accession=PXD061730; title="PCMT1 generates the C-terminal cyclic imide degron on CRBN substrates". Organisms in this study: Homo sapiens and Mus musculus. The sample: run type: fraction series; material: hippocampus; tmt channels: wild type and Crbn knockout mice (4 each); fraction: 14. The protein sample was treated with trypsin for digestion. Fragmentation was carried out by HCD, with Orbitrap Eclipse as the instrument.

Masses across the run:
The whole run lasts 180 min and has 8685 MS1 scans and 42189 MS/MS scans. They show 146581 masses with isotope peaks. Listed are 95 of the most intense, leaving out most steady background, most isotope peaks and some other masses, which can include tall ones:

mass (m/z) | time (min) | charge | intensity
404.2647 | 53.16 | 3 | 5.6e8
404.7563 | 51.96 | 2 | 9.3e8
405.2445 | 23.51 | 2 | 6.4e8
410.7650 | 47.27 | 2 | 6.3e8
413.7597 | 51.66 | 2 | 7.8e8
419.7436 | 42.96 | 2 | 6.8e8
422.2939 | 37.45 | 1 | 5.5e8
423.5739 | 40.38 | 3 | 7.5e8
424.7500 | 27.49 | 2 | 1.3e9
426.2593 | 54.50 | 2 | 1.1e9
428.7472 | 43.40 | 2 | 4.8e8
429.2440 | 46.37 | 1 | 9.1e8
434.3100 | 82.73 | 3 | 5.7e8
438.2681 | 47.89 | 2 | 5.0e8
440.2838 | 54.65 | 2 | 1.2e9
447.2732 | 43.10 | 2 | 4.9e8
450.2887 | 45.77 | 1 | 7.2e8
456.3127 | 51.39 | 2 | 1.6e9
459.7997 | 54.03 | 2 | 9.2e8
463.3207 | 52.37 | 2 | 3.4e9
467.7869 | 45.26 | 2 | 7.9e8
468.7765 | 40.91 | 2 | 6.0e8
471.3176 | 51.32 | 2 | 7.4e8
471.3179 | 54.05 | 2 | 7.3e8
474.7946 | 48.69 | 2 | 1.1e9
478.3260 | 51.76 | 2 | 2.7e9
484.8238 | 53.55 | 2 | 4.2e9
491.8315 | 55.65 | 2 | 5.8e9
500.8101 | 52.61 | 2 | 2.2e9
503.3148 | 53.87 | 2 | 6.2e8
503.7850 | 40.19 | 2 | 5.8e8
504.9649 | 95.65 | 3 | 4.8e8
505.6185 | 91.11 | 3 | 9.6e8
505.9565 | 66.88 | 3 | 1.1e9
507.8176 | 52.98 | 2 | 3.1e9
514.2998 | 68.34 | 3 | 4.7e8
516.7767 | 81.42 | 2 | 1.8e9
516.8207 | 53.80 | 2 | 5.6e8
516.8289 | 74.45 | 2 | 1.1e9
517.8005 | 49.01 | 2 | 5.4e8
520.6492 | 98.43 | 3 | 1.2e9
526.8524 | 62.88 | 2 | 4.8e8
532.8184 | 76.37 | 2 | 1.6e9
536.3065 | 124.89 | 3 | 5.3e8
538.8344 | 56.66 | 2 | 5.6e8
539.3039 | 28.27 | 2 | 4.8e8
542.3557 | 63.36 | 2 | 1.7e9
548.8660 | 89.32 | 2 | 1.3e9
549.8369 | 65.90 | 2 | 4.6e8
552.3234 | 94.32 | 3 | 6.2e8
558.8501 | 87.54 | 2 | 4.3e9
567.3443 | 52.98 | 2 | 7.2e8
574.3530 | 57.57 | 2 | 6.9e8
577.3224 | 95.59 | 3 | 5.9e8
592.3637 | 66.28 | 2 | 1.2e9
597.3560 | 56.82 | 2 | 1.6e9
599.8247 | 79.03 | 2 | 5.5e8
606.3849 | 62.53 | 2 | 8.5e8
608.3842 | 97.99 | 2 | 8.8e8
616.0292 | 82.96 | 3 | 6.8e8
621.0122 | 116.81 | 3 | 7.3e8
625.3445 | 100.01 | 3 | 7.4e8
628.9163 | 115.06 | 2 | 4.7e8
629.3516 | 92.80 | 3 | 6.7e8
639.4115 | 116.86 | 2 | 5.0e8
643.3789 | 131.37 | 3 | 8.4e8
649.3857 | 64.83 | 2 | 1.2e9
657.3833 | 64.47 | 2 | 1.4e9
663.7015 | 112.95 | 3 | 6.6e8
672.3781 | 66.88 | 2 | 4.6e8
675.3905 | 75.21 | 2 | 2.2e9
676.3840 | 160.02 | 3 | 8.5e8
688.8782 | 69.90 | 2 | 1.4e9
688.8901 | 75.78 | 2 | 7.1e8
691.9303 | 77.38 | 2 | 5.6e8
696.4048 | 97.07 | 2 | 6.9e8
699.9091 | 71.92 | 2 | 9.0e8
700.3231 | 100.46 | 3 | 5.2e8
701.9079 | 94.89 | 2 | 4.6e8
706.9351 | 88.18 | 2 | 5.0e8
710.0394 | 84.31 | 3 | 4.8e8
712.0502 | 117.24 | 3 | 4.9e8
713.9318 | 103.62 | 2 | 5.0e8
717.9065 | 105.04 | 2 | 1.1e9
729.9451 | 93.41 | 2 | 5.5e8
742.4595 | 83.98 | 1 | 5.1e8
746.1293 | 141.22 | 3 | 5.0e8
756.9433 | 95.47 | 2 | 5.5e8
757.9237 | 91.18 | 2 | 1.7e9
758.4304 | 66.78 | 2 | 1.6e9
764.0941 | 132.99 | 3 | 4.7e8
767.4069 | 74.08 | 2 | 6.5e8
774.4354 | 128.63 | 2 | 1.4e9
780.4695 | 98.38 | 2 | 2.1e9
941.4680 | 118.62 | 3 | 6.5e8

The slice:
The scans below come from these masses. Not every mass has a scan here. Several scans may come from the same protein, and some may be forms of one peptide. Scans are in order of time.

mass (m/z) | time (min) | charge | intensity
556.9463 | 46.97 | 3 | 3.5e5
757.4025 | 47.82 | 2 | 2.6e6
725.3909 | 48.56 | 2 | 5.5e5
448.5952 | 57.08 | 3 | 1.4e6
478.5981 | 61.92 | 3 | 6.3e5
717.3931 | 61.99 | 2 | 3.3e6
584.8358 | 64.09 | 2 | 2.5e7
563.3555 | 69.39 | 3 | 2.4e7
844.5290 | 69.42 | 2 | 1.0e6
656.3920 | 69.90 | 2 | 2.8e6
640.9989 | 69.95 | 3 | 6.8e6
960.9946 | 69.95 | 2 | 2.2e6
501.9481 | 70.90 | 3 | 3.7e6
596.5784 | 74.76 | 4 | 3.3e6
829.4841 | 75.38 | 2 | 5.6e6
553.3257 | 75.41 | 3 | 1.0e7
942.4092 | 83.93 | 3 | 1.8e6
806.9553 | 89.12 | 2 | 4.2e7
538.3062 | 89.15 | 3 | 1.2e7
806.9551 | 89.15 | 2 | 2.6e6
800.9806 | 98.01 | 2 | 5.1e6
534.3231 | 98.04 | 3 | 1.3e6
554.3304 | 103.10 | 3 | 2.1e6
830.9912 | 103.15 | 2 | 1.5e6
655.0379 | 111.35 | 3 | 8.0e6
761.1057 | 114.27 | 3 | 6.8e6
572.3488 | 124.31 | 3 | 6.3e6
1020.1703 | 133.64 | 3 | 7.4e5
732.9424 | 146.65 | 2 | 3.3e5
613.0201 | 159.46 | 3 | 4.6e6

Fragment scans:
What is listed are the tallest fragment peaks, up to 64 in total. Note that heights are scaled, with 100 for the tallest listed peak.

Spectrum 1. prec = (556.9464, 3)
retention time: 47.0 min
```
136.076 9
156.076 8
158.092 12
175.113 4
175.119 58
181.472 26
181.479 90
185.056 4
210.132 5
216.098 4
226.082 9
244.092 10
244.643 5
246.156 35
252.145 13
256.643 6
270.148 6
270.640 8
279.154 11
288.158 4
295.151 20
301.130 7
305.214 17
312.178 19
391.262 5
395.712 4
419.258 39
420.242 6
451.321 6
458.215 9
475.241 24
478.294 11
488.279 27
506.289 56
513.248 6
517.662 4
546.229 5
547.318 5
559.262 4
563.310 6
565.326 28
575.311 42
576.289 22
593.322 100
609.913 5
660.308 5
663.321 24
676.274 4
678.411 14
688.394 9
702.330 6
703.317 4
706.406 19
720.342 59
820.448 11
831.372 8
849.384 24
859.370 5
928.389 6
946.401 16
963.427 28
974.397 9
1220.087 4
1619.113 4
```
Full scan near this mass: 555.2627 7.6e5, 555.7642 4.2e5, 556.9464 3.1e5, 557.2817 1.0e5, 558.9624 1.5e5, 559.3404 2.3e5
Fragment annotation:
- Y immonium, 136.076
- y1-NH3, 158.092
- y1, 175.119
- internal NE-CO, 216.098
- internal NE-H2O, 226.082
- internal NE, 244.092
- y2-NH3, 295.151
- internal YH, 301.130
- intact tag, 305.214
- y2, 312.178
- a1, 391.262
- b1, 419.258
- y3-NH3, 458.215
- y3, 475.241
- a2, 478.294
- b2-H2O, 488.279
- b2, 506.289
- y4-NH3, 559.262
- a3, 565.326
- b3-H2O, 575.311
- y4, 576.289
- b3, 593.322
- y5, 663.321
- a4, 678.411
- b4-H2O, 688.394
- y6-H2O, 702.330
- y6-NH3, 703.317
- b4, 706.406
- y6, 720.342
- b5, 820.448
- y7-H2O, 831.372
- y7, 849.384
- y8-NH3, 946.401
- y8, 963.427
Sequence: [TMTpro]-NSSINEGSTYHR
Match confidence: firm
Protein: Protein phosphatase 1 regulatory subunit 12A (Ppp1r12a, Q9DBR7)

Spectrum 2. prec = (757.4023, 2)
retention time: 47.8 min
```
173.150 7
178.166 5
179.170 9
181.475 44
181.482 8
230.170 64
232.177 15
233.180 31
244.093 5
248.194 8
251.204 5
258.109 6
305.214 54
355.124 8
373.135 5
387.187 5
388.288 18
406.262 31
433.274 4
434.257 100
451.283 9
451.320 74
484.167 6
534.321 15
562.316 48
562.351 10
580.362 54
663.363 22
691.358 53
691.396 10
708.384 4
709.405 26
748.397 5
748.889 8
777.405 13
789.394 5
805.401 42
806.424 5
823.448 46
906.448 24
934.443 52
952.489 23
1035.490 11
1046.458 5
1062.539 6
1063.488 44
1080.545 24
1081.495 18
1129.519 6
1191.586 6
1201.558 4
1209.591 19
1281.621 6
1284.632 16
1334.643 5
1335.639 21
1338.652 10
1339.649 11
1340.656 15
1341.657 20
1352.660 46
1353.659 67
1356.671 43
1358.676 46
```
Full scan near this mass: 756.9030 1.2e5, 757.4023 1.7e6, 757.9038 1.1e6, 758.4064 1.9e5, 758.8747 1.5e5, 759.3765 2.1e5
Fragment annotation:
- internal EN, 244.093
- internal QE, 258.109
- intact tag, 305.214
- internal ENE-H2O, 355.124
- internal ENE, 373.135
- a1, 406.262
- b1, 434.257
- y1, 451.320
- a2, 534.321
- b2, 562.316
- y2-H2O, 562.351
- y2, 580.362
- a3, 663.363
- b3, 691.358
- y3-H2O, 691.396
- y3, 709.405
- p-H2O^2, 748.397
- p-NH3^2, 748.889
- a4, 777.405
- b4, 805.401
- y4-NH3, 806.424
- y4, 823.448
- a5, 906.448
- b5, 934.443
- y5, 952.489
- a6, 1035.490
- b6-NH3, 1046.458
- y6-H2O, 1062.539
- b6, 1063.488
- y6, 1080.545
Sequence: [TMTpro]-EQENEEK[TMTpro]
Match confidence: firm
Protein: Protein phosphatase 1 regulatory subunit 12A (Ppp1r12a, Q9DBR7)

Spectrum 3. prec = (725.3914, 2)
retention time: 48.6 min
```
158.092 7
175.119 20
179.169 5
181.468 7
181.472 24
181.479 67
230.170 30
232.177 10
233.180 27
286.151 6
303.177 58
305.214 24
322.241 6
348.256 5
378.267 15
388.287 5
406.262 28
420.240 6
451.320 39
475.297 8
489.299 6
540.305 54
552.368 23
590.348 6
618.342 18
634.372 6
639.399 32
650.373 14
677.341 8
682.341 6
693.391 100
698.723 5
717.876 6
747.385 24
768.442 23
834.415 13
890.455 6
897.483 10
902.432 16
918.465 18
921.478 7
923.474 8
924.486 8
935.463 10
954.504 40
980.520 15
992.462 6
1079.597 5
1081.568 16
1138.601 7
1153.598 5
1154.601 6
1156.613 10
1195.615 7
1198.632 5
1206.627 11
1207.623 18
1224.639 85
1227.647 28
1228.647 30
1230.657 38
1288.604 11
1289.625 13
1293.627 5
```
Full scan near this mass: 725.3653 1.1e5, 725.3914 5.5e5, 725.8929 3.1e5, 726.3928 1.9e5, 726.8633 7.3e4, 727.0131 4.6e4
Fragment annotation:
- intact tag, 305.214
- a1, 378.267
- b1, 406.262
- y1, 451.320
- b2-CH4SO, 489.299
- y2, 552.368
- b3-CH4SO, 618.342
- y3, 639.399
- b3, 682.341
- p-CH4SO^2, 693.391
- b4-CH4SO, 747.385
- y4, 768.442
- b5-CH4SO, 834.415
- y5, 897.483
- b6-CH4SO, 935.463
- y6-CH4SO, 980.520
Sequence: [TMTpro]-TM[Oxidation]EESTK[TMTpro]
Match confidence: good
Protein: La-related protein 7 (Larp7, Q05CL8)

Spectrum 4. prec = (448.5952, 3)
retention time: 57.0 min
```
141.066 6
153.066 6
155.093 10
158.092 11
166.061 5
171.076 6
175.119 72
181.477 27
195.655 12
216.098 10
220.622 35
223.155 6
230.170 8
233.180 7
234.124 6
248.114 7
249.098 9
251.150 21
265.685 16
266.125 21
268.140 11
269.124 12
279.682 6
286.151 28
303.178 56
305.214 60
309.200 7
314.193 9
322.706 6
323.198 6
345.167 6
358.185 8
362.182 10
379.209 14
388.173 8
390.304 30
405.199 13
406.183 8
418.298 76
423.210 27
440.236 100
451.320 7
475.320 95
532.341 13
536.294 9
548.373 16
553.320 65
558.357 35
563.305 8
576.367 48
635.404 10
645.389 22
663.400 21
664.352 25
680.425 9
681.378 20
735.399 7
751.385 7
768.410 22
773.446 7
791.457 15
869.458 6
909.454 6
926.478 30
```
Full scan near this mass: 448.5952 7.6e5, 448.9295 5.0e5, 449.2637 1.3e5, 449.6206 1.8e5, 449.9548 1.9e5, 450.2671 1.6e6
Fragment annotation:
- y1-NH3, 158.092
- y1, 175.119
- internal SQ, 216.098
- y3^2, 220.622
- internal LH-CO, 223.155
- internal LH, 251.150
- internal HQ, 266.125
- y2-NH3, 286.151
- y2, 303.178
- intact tag, 305.214
- internal QLH, 379.209
- a1, 390.304
- b1, 418.298
- y3-NH3, 423.210
- y3, 440.236
- b2, 475.320
- y4-NH3, 536.294
- a3, 548.373
- y4, 553.320
- b3-H2O, 558.357
- b3, 576.367
- a4, 635.404
- b4-H2O, 645.389
- b4, 663.400
- y5-NH3, 664.352
- y5, 681.378
- y6-NH3, 751.385
- y6, 768.410
- b5-H2O, 773.446
- b5, 791.457
- y7, 869.458
- y8-NH3, 909.454
- y8, 926.478
Sequence: [TMTpro]-LGTSQLHQR
Match confidence: firm
Protein: Coiled-coil domain-containing protein 93 (Ccdc93, Q7TQK5)

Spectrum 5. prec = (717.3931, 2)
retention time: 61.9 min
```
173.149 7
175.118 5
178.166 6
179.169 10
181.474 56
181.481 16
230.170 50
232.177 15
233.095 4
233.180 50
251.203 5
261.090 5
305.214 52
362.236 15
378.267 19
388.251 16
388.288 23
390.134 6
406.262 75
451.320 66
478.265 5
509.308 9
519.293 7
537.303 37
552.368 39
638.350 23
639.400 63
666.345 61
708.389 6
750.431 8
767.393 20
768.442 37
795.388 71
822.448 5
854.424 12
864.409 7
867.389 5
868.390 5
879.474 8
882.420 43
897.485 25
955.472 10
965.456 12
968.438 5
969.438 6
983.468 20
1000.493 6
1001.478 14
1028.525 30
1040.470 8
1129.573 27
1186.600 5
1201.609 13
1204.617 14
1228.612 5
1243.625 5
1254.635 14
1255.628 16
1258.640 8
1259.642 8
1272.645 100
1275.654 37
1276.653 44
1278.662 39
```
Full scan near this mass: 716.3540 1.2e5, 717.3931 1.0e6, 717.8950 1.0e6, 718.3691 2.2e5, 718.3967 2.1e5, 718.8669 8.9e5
Compared with scan 3, this peptide measures about 16.00 Da lighter. The peaks in common include scan 3's b1, y1, y2, y3, y4 and y5. Shifted by that mass: that scan's b3 to 666.345.
Fragment annotation:
- internal ME-CO, 233.095
- internal ME, 261.090
- intact tag, 305.214
- a1, 378.267
- internal MEE, 390.134
- b1, 406.262
- y1, 451.320
- a2, 509.308
- b2-H2O, 519.293
- b2, 537.303
- y2, 552.368
- a3, 638.350
- y3, 639.400
- b3, 666.345
- p-H2O^2, 708.389
- y4-H2O, 750.431
- a4, 767.393
- y4, 768.442
- b4, 795.388
- a5, 854.424
- b5-H2O, 864.409
- y5-H2O, 879.474
- b5, 882.420
- y5, 897.485
- a6, 955.472
- b6-H2O, 965.456
- b6, 983.468
- y6, 1028.525
Sequence: [TMTpro]-TMEESTK[TMTpro]
Match confidence: firm
Protein: La-related protein 7 (Larp7, Q05CL8)

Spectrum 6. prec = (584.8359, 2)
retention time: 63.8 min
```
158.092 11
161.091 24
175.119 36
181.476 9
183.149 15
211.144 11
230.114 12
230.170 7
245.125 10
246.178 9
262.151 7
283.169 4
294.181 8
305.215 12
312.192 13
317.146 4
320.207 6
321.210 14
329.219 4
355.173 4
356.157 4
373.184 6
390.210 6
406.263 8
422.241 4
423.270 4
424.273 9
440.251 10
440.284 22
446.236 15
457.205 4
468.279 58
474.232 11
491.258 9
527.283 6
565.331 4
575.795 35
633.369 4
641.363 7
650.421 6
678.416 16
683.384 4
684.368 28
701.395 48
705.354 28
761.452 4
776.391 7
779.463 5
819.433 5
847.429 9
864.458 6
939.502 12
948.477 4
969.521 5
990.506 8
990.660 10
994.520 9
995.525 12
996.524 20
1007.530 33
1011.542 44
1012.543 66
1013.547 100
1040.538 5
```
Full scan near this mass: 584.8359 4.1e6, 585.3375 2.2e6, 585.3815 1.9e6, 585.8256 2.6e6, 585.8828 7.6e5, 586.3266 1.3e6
Fragment annotation:
- y1-NH3, 158.092
- y1, 175.119
- y2-NH3, 245.125
- y2, 262.151
- internal PIT-H2O, 294.181
- intact tag, 305.215
- internal PIT, 312.192
- internal TQS, 317.146
- y3-NH3, 373.184
- y3, 390.210
- internal PITQ, 440.251
- a1, 440.284
- b1, 468.279
- y4-NH3, 474.232
- y4, 491.258
- internal PITQS, 527.283
- b2, 565.331
- a3, 650.421
- b3, 678.416
- y6-H2O, 683.384
- y6-NH3, 684.368
- y6, 701.395
- b4-H2O, 761.452
- b4, 779.463
Sequence: [TMTpro]-YPITQSR
Match confidence: good

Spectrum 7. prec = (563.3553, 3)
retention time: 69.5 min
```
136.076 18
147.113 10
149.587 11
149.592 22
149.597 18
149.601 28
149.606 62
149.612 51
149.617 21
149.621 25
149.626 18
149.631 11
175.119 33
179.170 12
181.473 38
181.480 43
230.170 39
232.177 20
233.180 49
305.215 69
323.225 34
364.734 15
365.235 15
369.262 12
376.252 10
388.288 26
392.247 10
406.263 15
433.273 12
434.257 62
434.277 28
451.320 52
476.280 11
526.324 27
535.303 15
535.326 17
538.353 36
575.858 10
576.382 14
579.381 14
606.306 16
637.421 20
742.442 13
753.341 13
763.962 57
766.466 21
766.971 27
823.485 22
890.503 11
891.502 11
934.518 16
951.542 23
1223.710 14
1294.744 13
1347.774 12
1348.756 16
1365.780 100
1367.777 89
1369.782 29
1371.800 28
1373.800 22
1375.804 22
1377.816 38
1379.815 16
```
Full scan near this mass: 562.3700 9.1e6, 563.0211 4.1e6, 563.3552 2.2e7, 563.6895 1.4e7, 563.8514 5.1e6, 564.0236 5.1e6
Fragment annotation:
- intact tag, 305.215
- b1^2, 369.262
- y1, 451.320
- y6^2, 476.280
- b4^2, 526.324
- y2, 538.353
- b5^2, 575.858
- y3, 637.421
- y4, 766.466
- y5, 823.485
- y6-NH3, 934.518
- y6, 951.542
Sequence: [TMTpro]-K[TMTpro]QGEVSK[TMTpro]
Match confidence: good
Protein: Isoform 2 of Core histone macro-H2A.1 (Macroh2a1, Q9QZQ8-1) (or a close relative)

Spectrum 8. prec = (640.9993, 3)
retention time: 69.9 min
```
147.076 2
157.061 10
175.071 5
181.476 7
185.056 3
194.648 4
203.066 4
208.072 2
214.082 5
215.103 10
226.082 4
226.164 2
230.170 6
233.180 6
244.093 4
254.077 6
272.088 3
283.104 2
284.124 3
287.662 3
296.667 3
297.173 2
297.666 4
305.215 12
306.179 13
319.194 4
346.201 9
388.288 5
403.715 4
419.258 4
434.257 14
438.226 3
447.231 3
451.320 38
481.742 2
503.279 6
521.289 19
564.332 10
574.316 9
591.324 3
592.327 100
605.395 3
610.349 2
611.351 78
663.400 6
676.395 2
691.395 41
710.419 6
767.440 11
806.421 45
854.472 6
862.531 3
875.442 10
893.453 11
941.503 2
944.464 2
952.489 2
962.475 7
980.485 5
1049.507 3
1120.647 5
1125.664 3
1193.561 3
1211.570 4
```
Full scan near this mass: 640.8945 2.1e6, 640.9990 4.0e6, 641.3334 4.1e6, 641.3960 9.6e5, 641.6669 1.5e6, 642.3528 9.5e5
Fragment annotation:
- internal SS-CO, 147.076
- internal SS-H2O, 157.061
- internal SS, 175.071
- internal DS-H2O, 185.056
- internal DS, 203.066
- internal VD, 215.103
- y1^2, 226.164
- y2-NH3^2, 297.666
- intact tag, 305.215
- y2^2, 306.179
- b1, 434.257
- y1, 451.320
- b2-H2O, 503.279
- b2, 521.289
- a3, 564.332
- b3-H2O, 574.316
- b3, 592.327
- y2, 611.351
- a4, 663.400
- b4, 691.395
- y3, 710.419
- y4, 767.440
- b5, 806.421
- y5, 854.472
- b6-H2O, 875.442
- b6, 893.453
- y6, 941.503
- a7, 952.489
- b7-H2O, 962.475
- b7, 980.485
- b8-H2O, 1049.507
- b10-H2O, 1193.561
- b10, 1211.570
Sequence: [TMTpro]-ESAVDSSSSGVC[Carbamidomethyl]K[TMTpro]
Match confidence: firm
Protein: La-related protein 7 (Larp7, Q05CL8)

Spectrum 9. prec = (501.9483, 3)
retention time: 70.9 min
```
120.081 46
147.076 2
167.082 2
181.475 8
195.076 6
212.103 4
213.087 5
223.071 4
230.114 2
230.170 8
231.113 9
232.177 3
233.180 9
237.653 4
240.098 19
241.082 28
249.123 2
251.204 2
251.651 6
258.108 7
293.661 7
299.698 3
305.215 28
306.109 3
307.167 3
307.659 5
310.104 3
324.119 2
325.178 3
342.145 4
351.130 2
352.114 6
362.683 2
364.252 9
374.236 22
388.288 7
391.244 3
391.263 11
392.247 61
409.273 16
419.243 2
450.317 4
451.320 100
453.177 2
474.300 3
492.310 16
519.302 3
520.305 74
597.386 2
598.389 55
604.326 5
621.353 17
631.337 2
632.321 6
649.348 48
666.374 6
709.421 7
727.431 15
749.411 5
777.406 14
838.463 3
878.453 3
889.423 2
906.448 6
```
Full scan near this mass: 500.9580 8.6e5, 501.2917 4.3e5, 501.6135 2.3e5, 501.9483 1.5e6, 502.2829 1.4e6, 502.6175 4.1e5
Fragment annotation:
- F immonium, 120.081
- internal QE-CO, 230.114
- internal QE-H2O, 240.098
- internal QE, 258.108
- y2^2, 299.698
- intact tag, 305.215
- a1, 364.252
- b1, 392.247
- y4-H2O^2, 419.243
- y1, 451.320
- a2, 492.310
- b2, 520.305
- y2, 598.389
- a3, 621.353
- b3-H2O, 631.337
- b3-NH3, 632.321
- b3, 649.348
- y3-H2O, 709.421
- y3, 727.431
- a4, 749.411
- b4, 777.406
- y4-NH3, 838.463
- a5, 878.453
- b5-NH3, 889.423
- b5, 906.448
Sequence: [TMTpro]-SQEQEFK[TMTpro]
Match confidence: firm
Protein: Coiled-coil domain-containing protein 93 (Ccdc93, Q7TQK5)

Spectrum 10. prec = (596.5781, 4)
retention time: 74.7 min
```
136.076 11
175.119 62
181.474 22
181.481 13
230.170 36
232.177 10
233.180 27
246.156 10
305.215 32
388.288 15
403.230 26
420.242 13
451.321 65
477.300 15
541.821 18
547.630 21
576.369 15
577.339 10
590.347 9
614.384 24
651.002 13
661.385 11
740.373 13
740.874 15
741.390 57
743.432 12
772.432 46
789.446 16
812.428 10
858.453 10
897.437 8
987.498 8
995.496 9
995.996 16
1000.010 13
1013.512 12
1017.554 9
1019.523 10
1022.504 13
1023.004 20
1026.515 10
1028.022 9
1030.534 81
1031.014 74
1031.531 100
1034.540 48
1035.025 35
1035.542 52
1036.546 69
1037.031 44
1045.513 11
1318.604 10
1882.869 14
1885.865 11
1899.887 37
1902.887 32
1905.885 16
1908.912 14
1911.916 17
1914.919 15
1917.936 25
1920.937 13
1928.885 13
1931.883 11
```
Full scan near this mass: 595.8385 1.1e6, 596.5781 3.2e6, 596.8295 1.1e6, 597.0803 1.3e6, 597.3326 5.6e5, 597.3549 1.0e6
Fragment annotation:
- Y immonium, 136.076
- intact tag, 305.215
- y1, 451.321
- b3^2, 477.300
- b4^2, 541.821
- b9^3, 547.630
- b5^2, 577.339
- y2, 614.384
- y3, 743.432
- b9-NH3^2, 812.428
- y4, 858.453
- y5, 987.498
Sequence: [TMTpro]-K[TMTpro]ESEASREDEYK[TMTpro]
Match confidence: good
Protein: Protein phosphatase 1 regulatory subunit 12A (Ppp1r12a, Q9DBR7)

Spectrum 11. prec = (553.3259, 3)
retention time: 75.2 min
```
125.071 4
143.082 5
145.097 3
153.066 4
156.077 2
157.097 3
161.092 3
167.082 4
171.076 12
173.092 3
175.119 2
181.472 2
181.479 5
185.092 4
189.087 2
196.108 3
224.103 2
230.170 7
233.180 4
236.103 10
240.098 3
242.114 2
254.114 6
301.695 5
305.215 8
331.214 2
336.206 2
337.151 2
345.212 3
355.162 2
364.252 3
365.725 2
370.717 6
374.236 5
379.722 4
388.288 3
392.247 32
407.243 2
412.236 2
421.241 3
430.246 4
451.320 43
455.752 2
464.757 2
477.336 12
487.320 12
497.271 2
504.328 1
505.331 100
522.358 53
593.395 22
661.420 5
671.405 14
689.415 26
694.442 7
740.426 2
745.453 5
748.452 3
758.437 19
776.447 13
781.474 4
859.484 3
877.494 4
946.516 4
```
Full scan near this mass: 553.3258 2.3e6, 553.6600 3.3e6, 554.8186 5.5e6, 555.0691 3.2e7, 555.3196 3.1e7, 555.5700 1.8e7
Fragment annotation:
- internal AA, 143.082
- internal TA-CO, 145.097
- internal PS-CO, 157.097
- internal ST-CO, 161.092
- internal PS-H2O, 167.082
- internal ST-H2O, 171.076
- internal TA, 173.092
- internal PS, 185.092
- internal ST, 189.087
- intact tag, 305.215
- a1, 364.252
- b1, 392.247
- y1, 451.320
- a2, 477.336
- b2-H2O, 487.320
- b2, 505.331
- y2, 522.358
- y3, 593.395
- a4, 661.420
- b4-H2O, 671.405
- b4, 689.415
- y4, 694.442
- a5, 748.452
- b5-H2O, 758.437
- b5, 776.447
- y5, 781.474
- b6-H2O, 859.484
- b6, 877.494
- b7-H2O, 946.516
Sequence: [TMTpro]-SLPSSTSTAAK[TMTpro]
Match confidence: firm
Protein: Protein phosphatase 1 regulatory subunit 12A (Ppp1r12a, Q9DBR7)

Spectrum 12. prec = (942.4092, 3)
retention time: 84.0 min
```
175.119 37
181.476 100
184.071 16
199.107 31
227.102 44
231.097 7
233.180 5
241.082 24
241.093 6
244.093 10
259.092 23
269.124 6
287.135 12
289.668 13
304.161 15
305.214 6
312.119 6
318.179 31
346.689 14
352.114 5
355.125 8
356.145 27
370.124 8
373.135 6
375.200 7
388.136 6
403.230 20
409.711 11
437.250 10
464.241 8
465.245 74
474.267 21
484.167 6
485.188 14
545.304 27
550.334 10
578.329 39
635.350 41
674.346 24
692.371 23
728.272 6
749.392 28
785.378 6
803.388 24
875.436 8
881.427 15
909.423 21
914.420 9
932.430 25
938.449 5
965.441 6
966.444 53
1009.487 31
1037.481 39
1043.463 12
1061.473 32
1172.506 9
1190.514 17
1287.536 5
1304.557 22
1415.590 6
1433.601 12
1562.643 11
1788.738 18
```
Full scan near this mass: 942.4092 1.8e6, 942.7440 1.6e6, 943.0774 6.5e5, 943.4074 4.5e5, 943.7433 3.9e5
Fragment annotation:
- y1, 175.119
- internal PE-CO, 199.107
- internal PE, 227.102
- internal EE-CO, 231.097
- internal EE-H2O, 241.082
- internal EN, 244.093
- internal EE, 259.092
- y2-NH3, 287.135
- y2, 304.161
- intact tag, 305.214
- internal EEN-H2O, 355.125
- internal PEE, 356.145
- internal EEE-H2O, 370.124
- internal EEN, 373.135
- internal EEE, 388.136
- y3, 403.230
- a1, 437.250
- b1, 465.245
- y4, 474.267
- internal PEEE, 485.188
- y5, 545.304
- a2, 550.334
- b2, 578.329
- b3, 635.350
- y6, 674.346
- b4, 692.371
- internal PEEENE, 728.272
- b5, 749.392
- y7-H2O, 785.378
- y7, 803.388
- a6, 881.427
- b6, 909.423
- y8-H2O, 914.420
- y8, 932.430
- a7, 938.449
- b7, 966.444
- a8, 1009.487
- b8, 1037.481
- y9-H2O, 1043.463
- y9, 1061.473
- y10-H2O, 1172.506
- y10, 1190.514
- y11-NH3, 1287.536
- y11, 1304.557
- y12-H2O, 1415.590
- y12, 1433.601
- y13, 1562.643
- y15, 1788.738
Sequence: [TMTpro]-C[Carbamidomethyl]LGGGC[Carbamidomethyl]GAPEEENEEEEEAAVER
Match confidence: firm
Protein: Anoctamin-8 (Ano8, Q6PB70)

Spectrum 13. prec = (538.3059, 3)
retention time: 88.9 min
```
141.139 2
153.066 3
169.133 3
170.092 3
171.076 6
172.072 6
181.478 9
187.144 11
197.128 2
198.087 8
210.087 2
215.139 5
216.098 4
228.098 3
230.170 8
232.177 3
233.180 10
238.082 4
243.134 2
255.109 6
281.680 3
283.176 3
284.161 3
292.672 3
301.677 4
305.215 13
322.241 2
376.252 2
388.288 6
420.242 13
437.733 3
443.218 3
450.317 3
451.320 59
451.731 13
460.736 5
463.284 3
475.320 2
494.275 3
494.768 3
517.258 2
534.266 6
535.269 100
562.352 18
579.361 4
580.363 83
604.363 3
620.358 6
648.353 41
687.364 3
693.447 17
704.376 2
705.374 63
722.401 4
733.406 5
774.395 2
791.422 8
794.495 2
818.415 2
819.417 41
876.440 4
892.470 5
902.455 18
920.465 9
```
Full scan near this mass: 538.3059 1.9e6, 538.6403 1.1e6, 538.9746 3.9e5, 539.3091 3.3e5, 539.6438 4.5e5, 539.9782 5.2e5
Fragment annotation:
- internal GN, 172.072
- internal TL-CO, 187.144
- internal TL-H2O, 197.128
- internal NT-H2O, 198.087
- internal TL, 215.139
- internal NT, 216.098
- internal LE, 243.134
- y2-H2O^2, 281.680
- intact tag, 305.215
- b1, 420.242
- y1, 451.320
- b2-H2O, 517.258
- b2, 535.269
- y2-H2O, 562.352
- y2, 580.363
- a3, 620.358
- b3, 648.353
- b4-H2O, 687.364
- y3, 693.447
- b4, 705.374
- a5, 791.422
- y4, 794.495
- b5, 819.417
- a6, 892.470
- b6-H2O, 902.455
- b6, 920.465
Sequence: [TMTpro]-DDLGNTLEK[TMTpro]
Match confidence: firm
Protein: Isoform 2 of Core histone macro-H2A.1 (Macroh2a1, Q9QZQ8-1) (or a close relative)

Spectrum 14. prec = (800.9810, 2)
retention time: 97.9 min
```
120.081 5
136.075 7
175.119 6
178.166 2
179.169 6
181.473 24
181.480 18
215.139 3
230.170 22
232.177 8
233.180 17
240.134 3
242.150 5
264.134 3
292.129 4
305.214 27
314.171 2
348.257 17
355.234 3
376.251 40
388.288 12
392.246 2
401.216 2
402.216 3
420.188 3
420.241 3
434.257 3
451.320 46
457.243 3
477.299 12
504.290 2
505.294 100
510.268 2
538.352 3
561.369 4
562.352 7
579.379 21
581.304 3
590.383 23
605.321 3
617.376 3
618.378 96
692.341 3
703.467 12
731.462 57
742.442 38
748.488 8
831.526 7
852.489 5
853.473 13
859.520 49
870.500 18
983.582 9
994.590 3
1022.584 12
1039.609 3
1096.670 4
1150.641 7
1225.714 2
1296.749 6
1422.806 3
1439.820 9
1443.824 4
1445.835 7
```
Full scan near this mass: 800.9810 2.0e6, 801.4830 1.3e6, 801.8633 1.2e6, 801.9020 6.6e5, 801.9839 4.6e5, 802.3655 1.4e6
Fragment annotation:
- Y immonium, 136.075
- internal IQ, 242.150
- internal QY-CO, 264.134
- internal QY, 292.129
- intact tag, 305.214
- a1, 348.257
- internal LIQ, 355.234
- b1, 376.251
- internal QYQ, 420.188
- y1, 451.320
- a2, 477.299
- b2, 505.294
- y2-H2O, 561.369
- y2-NH3, 562.352
- y2, 579.379
- a3, 590.383
- b3, 618.378
- a4, 703.467
- b4, 731.462
- y3, 742.442
- a5, 831.526
- y4-H2O, 852.489
- y4-NH3, 853.473
- b5, 859.520
- y4, 870.500
- y5, 983.582
- a6, 994.590
- b6, 1022.584
- y6, 1096.670
- b7, 1150.641
- y7, 1225.714
Sequence: [TMTpro]-AELIQYQK[TMTpro]
Match confidence: firm
Protein: Coiled-coil domain-containing protein 93 (Ccdc93, Q7TQK5)

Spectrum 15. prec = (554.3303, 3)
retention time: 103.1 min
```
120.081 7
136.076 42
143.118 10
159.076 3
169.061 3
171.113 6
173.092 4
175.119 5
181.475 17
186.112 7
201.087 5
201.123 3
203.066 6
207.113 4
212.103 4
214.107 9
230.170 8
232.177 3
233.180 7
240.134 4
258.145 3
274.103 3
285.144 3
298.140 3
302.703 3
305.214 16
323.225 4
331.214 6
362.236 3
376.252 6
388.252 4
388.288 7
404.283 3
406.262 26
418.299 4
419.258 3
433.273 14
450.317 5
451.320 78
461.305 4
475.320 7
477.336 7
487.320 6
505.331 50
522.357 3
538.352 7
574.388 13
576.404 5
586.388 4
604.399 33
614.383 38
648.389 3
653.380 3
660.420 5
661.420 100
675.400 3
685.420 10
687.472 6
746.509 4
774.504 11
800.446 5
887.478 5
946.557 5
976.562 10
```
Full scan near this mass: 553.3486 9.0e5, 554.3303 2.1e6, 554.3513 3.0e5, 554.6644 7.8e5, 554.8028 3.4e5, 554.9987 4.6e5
Fragment annotation:
- Y immonium, 136.076
- internal GL-CO, 143.118
- internal GL, 171.113
- internal LS, 201.123
- internal SD, 203.066
- internal GLS-H2O, 240.134
- internal GLS, 258.145
- internal SDA, 274.103
- intact tag, 305.214
- b1, 406.262
- y1, 451.320
- a2, 477.336
- b2-H2O, 487.320
- b2, 505.331
- a3, 576.404
- b3-H2O, 586.388
- b3, 604.399
- y2, 614.383
- b4, 661.420
- y3, 685.420
- a5, 746.509
- b5, 774.504
- y4, 800.446
- y5, 887.478
- b7, 976.562
Sequence: [TMTpro]-TVVGLSDAYK[TMTpro]
Match confidence: firm
Protein: Coiled-coil domain-containing protein 93 (Ccdc93, Q7TQK5)

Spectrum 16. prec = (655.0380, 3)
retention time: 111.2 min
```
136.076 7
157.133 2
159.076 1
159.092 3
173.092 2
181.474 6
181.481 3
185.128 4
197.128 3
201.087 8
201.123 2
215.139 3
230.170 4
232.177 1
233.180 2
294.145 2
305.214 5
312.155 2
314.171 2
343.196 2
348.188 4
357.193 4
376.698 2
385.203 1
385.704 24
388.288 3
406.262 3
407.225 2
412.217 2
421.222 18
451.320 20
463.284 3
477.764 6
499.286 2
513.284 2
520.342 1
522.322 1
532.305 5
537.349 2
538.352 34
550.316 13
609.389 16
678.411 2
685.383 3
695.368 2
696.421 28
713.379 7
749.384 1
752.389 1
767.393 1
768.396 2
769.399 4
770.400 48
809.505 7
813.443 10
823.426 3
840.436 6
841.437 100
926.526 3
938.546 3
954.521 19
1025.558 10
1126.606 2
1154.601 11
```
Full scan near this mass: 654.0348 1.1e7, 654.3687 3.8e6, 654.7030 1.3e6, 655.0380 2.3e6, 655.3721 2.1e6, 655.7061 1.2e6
Fragment annotation:
- Y immonium, 136.076
- internal AL-CO, 157.133
- internal SA, 159.076
- internal AE-CO, 173.092
- internal AL, 185.128
- internal AE, 201.087
- internal IS, 201.123
- intact tag, 305.214
- internal LAE, 314.171
- b1, 406.262
- y1, 451.320
- b2, 463.284
- y2-H2O, 520.342
- a3, 522.322
- b3-H2O, 532.305
- y2, 538.352
- b3, 550.316
- y3, 609.389
- y4-H2O, 678.411
- a4, 685.383
- b4-H2O, 695.368
- y4, 696.421
- b4, 713.379
- b5-H2O, 752.389
- b5, 770.400
- y5, 809.505
- a6, 813.443
- b6-H2O, 823.426
- b6, 841.437
- a7, 926.526
- y6, 938.546
- b7, 954.521
- b8, 1025.558
- a9, 1126.606
- b9, 1154.601
Sequence: [TMTpro]-TGSYGALAEISASK[TMTpro]
Match confidence: firm
Protein: Protein phosphatase 1 regulatory subunit 12A (Ppp1r12a, Q9DBR7)

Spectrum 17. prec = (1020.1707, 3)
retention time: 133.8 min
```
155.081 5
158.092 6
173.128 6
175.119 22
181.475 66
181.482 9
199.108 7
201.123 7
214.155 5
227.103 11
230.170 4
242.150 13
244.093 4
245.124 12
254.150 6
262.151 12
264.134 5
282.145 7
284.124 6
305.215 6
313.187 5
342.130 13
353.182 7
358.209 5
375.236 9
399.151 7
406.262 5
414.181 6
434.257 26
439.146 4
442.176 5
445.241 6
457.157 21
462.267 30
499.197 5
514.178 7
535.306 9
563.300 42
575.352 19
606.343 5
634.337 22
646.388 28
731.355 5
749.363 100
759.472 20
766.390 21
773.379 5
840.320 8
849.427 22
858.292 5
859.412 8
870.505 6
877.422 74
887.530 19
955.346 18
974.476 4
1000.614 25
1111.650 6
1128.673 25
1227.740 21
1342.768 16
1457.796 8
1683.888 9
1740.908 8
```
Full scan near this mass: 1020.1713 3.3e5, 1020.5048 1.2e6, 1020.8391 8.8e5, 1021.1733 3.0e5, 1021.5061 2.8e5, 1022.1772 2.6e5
Fragment annotation:
- internal GP, 155.081
- y1-NH3, 158.092
- internal LS-CO, 173.128
- y1, 175.119
- internal PE-CO, 199.108
- internal LS, 201.123
- internal QL-CO, 214.155
- internal PE, 227.103
- internal QL, 242.150
- internal DQ, 244.093
- y2-NH3, 245.124
- y2, 262.151
- internal PPS-H2O, 264.134
- internal PPS, 282.145
- internal GPE, 284.124
- intact tag, 305.215
- internal QLA, 313.187
- internal PED, 342.130
- y3-NH3, 358.209
- y3, 375.236
- internal GPED, 399.151
- a1, 406.262
- b1, 434.257
- internal PPSC[Carbamidomethyl], 442.176
- y4-NH3, 445.241
- internal PEDD, 457.157
- y4, 462.267
- internal PPSC[Carbamidomethyl]G, 499.197
- a2, 535.306
- b2, 563.300
- y5, 575.352
- a3, 606.343
- b3, 634.337
- y6, 646.388
- b4-H2O, 731.355
- b4, 749.363
- y7, 759.472
- a5, 849.427
- b5-H2O, 859.412
- y8-NH3, 870.505
- b5, 877.422
- y8, 887.530
- b6, 974.476
- y9, 1000.614
- y10-NH3, 1111.650
- y10, 1128.673
- y11, 1227.740
- y12, 1342.768
- y13, 1457.796
- y15, 1683.888
- y16, 1740.908
Sequence: [TMTpro]-EEADQPPSC[Carbamidomethyl]GPEDDVQLQLALSLSR
Match confidence: firm
Protein: Epsin-1 (Epn1, Q80VP1)

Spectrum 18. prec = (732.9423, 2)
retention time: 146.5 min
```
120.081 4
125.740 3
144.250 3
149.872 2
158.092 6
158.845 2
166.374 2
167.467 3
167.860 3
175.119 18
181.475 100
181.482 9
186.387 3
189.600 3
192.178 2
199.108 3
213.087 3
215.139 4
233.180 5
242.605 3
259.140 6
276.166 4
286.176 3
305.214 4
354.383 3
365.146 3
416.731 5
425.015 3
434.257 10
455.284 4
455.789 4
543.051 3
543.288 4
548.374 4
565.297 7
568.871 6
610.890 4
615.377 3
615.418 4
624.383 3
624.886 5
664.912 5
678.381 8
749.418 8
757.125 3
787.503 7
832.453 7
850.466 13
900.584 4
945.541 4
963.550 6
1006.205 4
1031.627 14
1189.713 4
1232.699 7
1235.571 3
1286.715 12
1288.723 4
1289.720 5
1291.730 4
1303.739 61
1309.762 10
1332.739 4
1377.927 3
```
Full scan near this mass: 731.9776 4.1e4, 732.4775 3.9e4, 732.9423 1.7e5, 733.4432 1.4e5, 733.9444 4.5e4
Fragment annotation:
- y1-NH3, 158.092
- y1, 175.119
- y2-NH3, 259.140
- y2, 276.166
- internal LAT, 286.176
- intact tag, 305.214
- b1, 434.257
- b2, 565.297
- y5, 615.418
- b3, 678.381
- b4, 749.418
- y7, 787.503
- b5-H2O, 832.453
- b5, 850.466
- y8, 900.584
- b6-H2O, 945.541
- b6, 963.550
- y9, 1031.627
- b8, 1189.713
Sequence: [TMTpro]-EMLATLLITR
Match confidence: firm
Protein: Anoctamin-8 (Ano8, Q6PB70)

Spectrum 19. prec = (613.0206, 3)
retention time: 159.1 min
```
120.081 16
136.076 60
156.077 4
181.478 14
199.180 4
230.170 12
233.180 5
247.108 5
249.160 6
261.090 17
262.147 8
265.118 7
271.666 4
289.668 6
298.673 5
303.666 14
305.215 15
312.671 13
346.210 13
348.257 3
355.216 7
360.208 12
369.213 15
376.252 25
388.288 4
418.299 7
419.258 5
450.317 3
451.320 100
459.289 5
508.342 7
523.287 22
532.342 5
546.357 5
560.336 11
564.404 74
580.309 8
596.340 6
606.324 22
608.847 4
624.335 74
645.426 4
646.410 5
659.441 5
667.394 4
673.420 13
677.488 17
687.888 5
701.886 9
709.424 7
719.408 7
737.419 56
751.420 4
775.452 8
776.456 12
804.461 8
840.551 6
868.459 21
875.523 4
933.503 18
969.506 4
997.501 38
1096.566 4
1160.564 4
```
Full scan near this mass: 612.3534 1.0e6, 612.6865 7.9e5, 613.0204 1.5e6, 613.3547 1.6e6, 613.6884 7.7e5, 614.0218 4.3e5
Fragment annotation:
- Y immonium, 136.076
- internal ME, 261.090
- intact tag, 305.215
- a1, 348.257
- b1, 376.252
- y1, 451.320
- b2-CH4SO, 459.289
- b2, 523.287
- b3-CH4SO, 560.336
- y2, 564.404
- a3, 596.340
- b3-H2O, 606.324
- b3, 624.335
- b4-CH4SO, 673.420
- y3, 677.488
- a4, 709.424
- b4-H2O, 719.408
- b4, 737.419
- b5-CH4SO, 804.461
- y4, 840.551
- b5, 868.459
- b6-CH4SO, 933.503
- a6, 969.506
- b6, 997.501
- b7-CH4SO, 1096.566
- b7, 1160.564
Sequence: [TMTpro]-AM[Oxidation]TLMEYLIK[TMTpro]
Match confidence: firm
Protein: Epsin-1 (Epn1, Q80VP1)

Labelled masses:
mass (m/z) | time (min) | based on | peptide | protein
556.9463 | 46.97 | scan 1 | [TMTpro]-NSSINEGSTYHR | Ppp1r12a
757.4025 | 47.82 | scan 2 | [TMTpro]-EQENEEK[TMTpro] | Ppp1r12a
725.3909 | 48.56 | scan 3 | [TMTpro]-TM[Oxidation]EESTK[TMTpro] | Larp7
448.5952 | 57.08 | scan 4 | [TMTpro]-LGTSQLHQR | Ccdc93
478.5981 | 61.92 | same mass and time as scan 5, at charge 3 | [TMTpro]-TMEESTK[TMTpro] | Larp7
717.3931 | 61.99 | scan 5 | [TMTpro]-TMEESTK[TMTpro] | Larp7
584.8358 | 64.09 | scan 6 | [TMTpro]-YPITQSR | -
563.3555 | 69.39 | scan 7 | [TMTpro]-K[TMTpro]QGEVSK[TMTpro] | Macroh2a1 (or a close relative)
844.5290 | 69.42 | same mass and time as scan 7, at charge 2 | [TMTpro]-K[TMTpro]QGEVSK[TMTpro] | Macroh2a1 (or a close relative)
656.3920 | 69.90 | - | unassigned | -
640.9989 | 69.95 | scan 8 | [TMTpro]-ESAVDSSSSGVC[Carbamidomethyl]K[TMTpro] | Larp7
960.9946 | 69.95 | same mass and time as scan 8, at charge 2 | [TMTpro]-ESAVDSSSSGVC[Carbamidomethyl]K[TMTpro] | Larp7
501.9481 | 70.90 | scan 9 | [TMTpro]-SQEQEFK[TMTpro] | Ccdc93
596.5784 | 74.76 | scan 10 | [TMTpro]-K[TMTpro]ESEASREDEYK[TMTpro] | Ppp1r12a
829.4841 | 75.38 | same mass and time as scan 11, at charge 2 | [TMTpro]-SLPSSTSTAAK[TMTpro] | Ppp1r12a
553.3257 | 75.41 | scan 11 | [TMTpro]-SLPSSTSTAAK[TMTpro] | Ppp1r12a
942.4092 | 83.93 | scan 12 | [TMTpro]-C[Carbamidomethyl]LGGGC[Carbamidomethyl]GAPEEENEEEEEAAVER | Ano8
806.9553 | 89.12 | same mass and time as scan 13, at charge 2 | [TMTpro]-DDLGNTLEK[TMTpro] | Macroh2a1 (or a close relative)
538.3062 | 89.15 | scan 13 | [TMTpro]-DDLGNTLEK[TMTpro] | Macroh2a1 (or a close relative)
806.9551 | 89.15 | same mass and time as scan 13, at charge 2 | [TMTpro]-DDLGNTLEK[TMTpro] | Macroh2a1 (or a close relative)
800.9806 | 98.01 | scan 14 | [TMTpro]-AELIQYQK[TMTpro] | Ccdc93
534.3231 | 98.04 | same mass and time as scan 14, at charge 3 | [TMTpro]-AELIQYQK[TMTpro] | Ccdc93
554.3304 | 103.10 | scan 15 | [TMTpro]-TVVGLSDAYK[TMTpro] | Ccdc93
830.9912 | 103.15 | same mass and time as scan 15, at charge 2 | [TMTpro]-TVVGLSDAYK[TMTpro] | Ccdc93
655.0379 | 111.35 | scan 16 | [TMTpro]-TGSYGALAEISASK[TMTpro] | Ppp1r12a
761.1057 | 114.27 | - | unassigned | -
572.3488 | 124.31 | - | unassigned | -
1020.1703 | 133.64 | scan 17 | [TMTpro]-EEADQPPSC[Carbamidomethyl]GPEDDVQLQLALSLSR | Epn1
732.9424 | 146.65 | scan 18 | [TMTpro]-EMLATLLITR | Ano8
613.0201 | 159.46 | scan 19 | [TMTpro]-AM[Oxidation]TLMEYLIK[TMTpro] | Epn1

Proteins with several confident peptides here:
- Scans 1, 2, 10, 11 and 16: 5 peptides of Protein phosphatase 1 regulatory subunit 12A (Ppp1r12a, Q9DBR7). These scans cover residues 443-456, 540-551, 585-595, 719-725 and 742-753 of its 1029 residues.
- Scans 3, 5 and 8: 2 peptides of La-related protein 7 (Larp7, Q05CL8). These scans cover residues 8-14 and 232-244 of its 570 residues.
- Scans 4, 9, 14 and 15: 4 peptides of Coiled-coil domain-containing protein 93 (Ccdc93, Q7TQK5). These scans cover residues 168-177, 309-317, 398-404 and 490-497 of its 629 residues.
- Scans 7 and 13: 2 peptides of Isoform 2 of Core histone macro-H2A.1 (Macroh2a1, Q9QZQ8-1). These scans cover residues 161-167 and 227-235 of its 372 residues. Each could also come from a close relative.
- Scans 12 and 18: 2 peptides of Anoctamin-8 (Ano8, Q6PB70). These scans cover residues 468-477 and 541-563 of its 1060 residues.
- Scans 17 and 19: 2 peptides of Epsin-1 (Epn1, Q80VP1). These scans cover residues 77-86 and 197-221 of its 575 residues.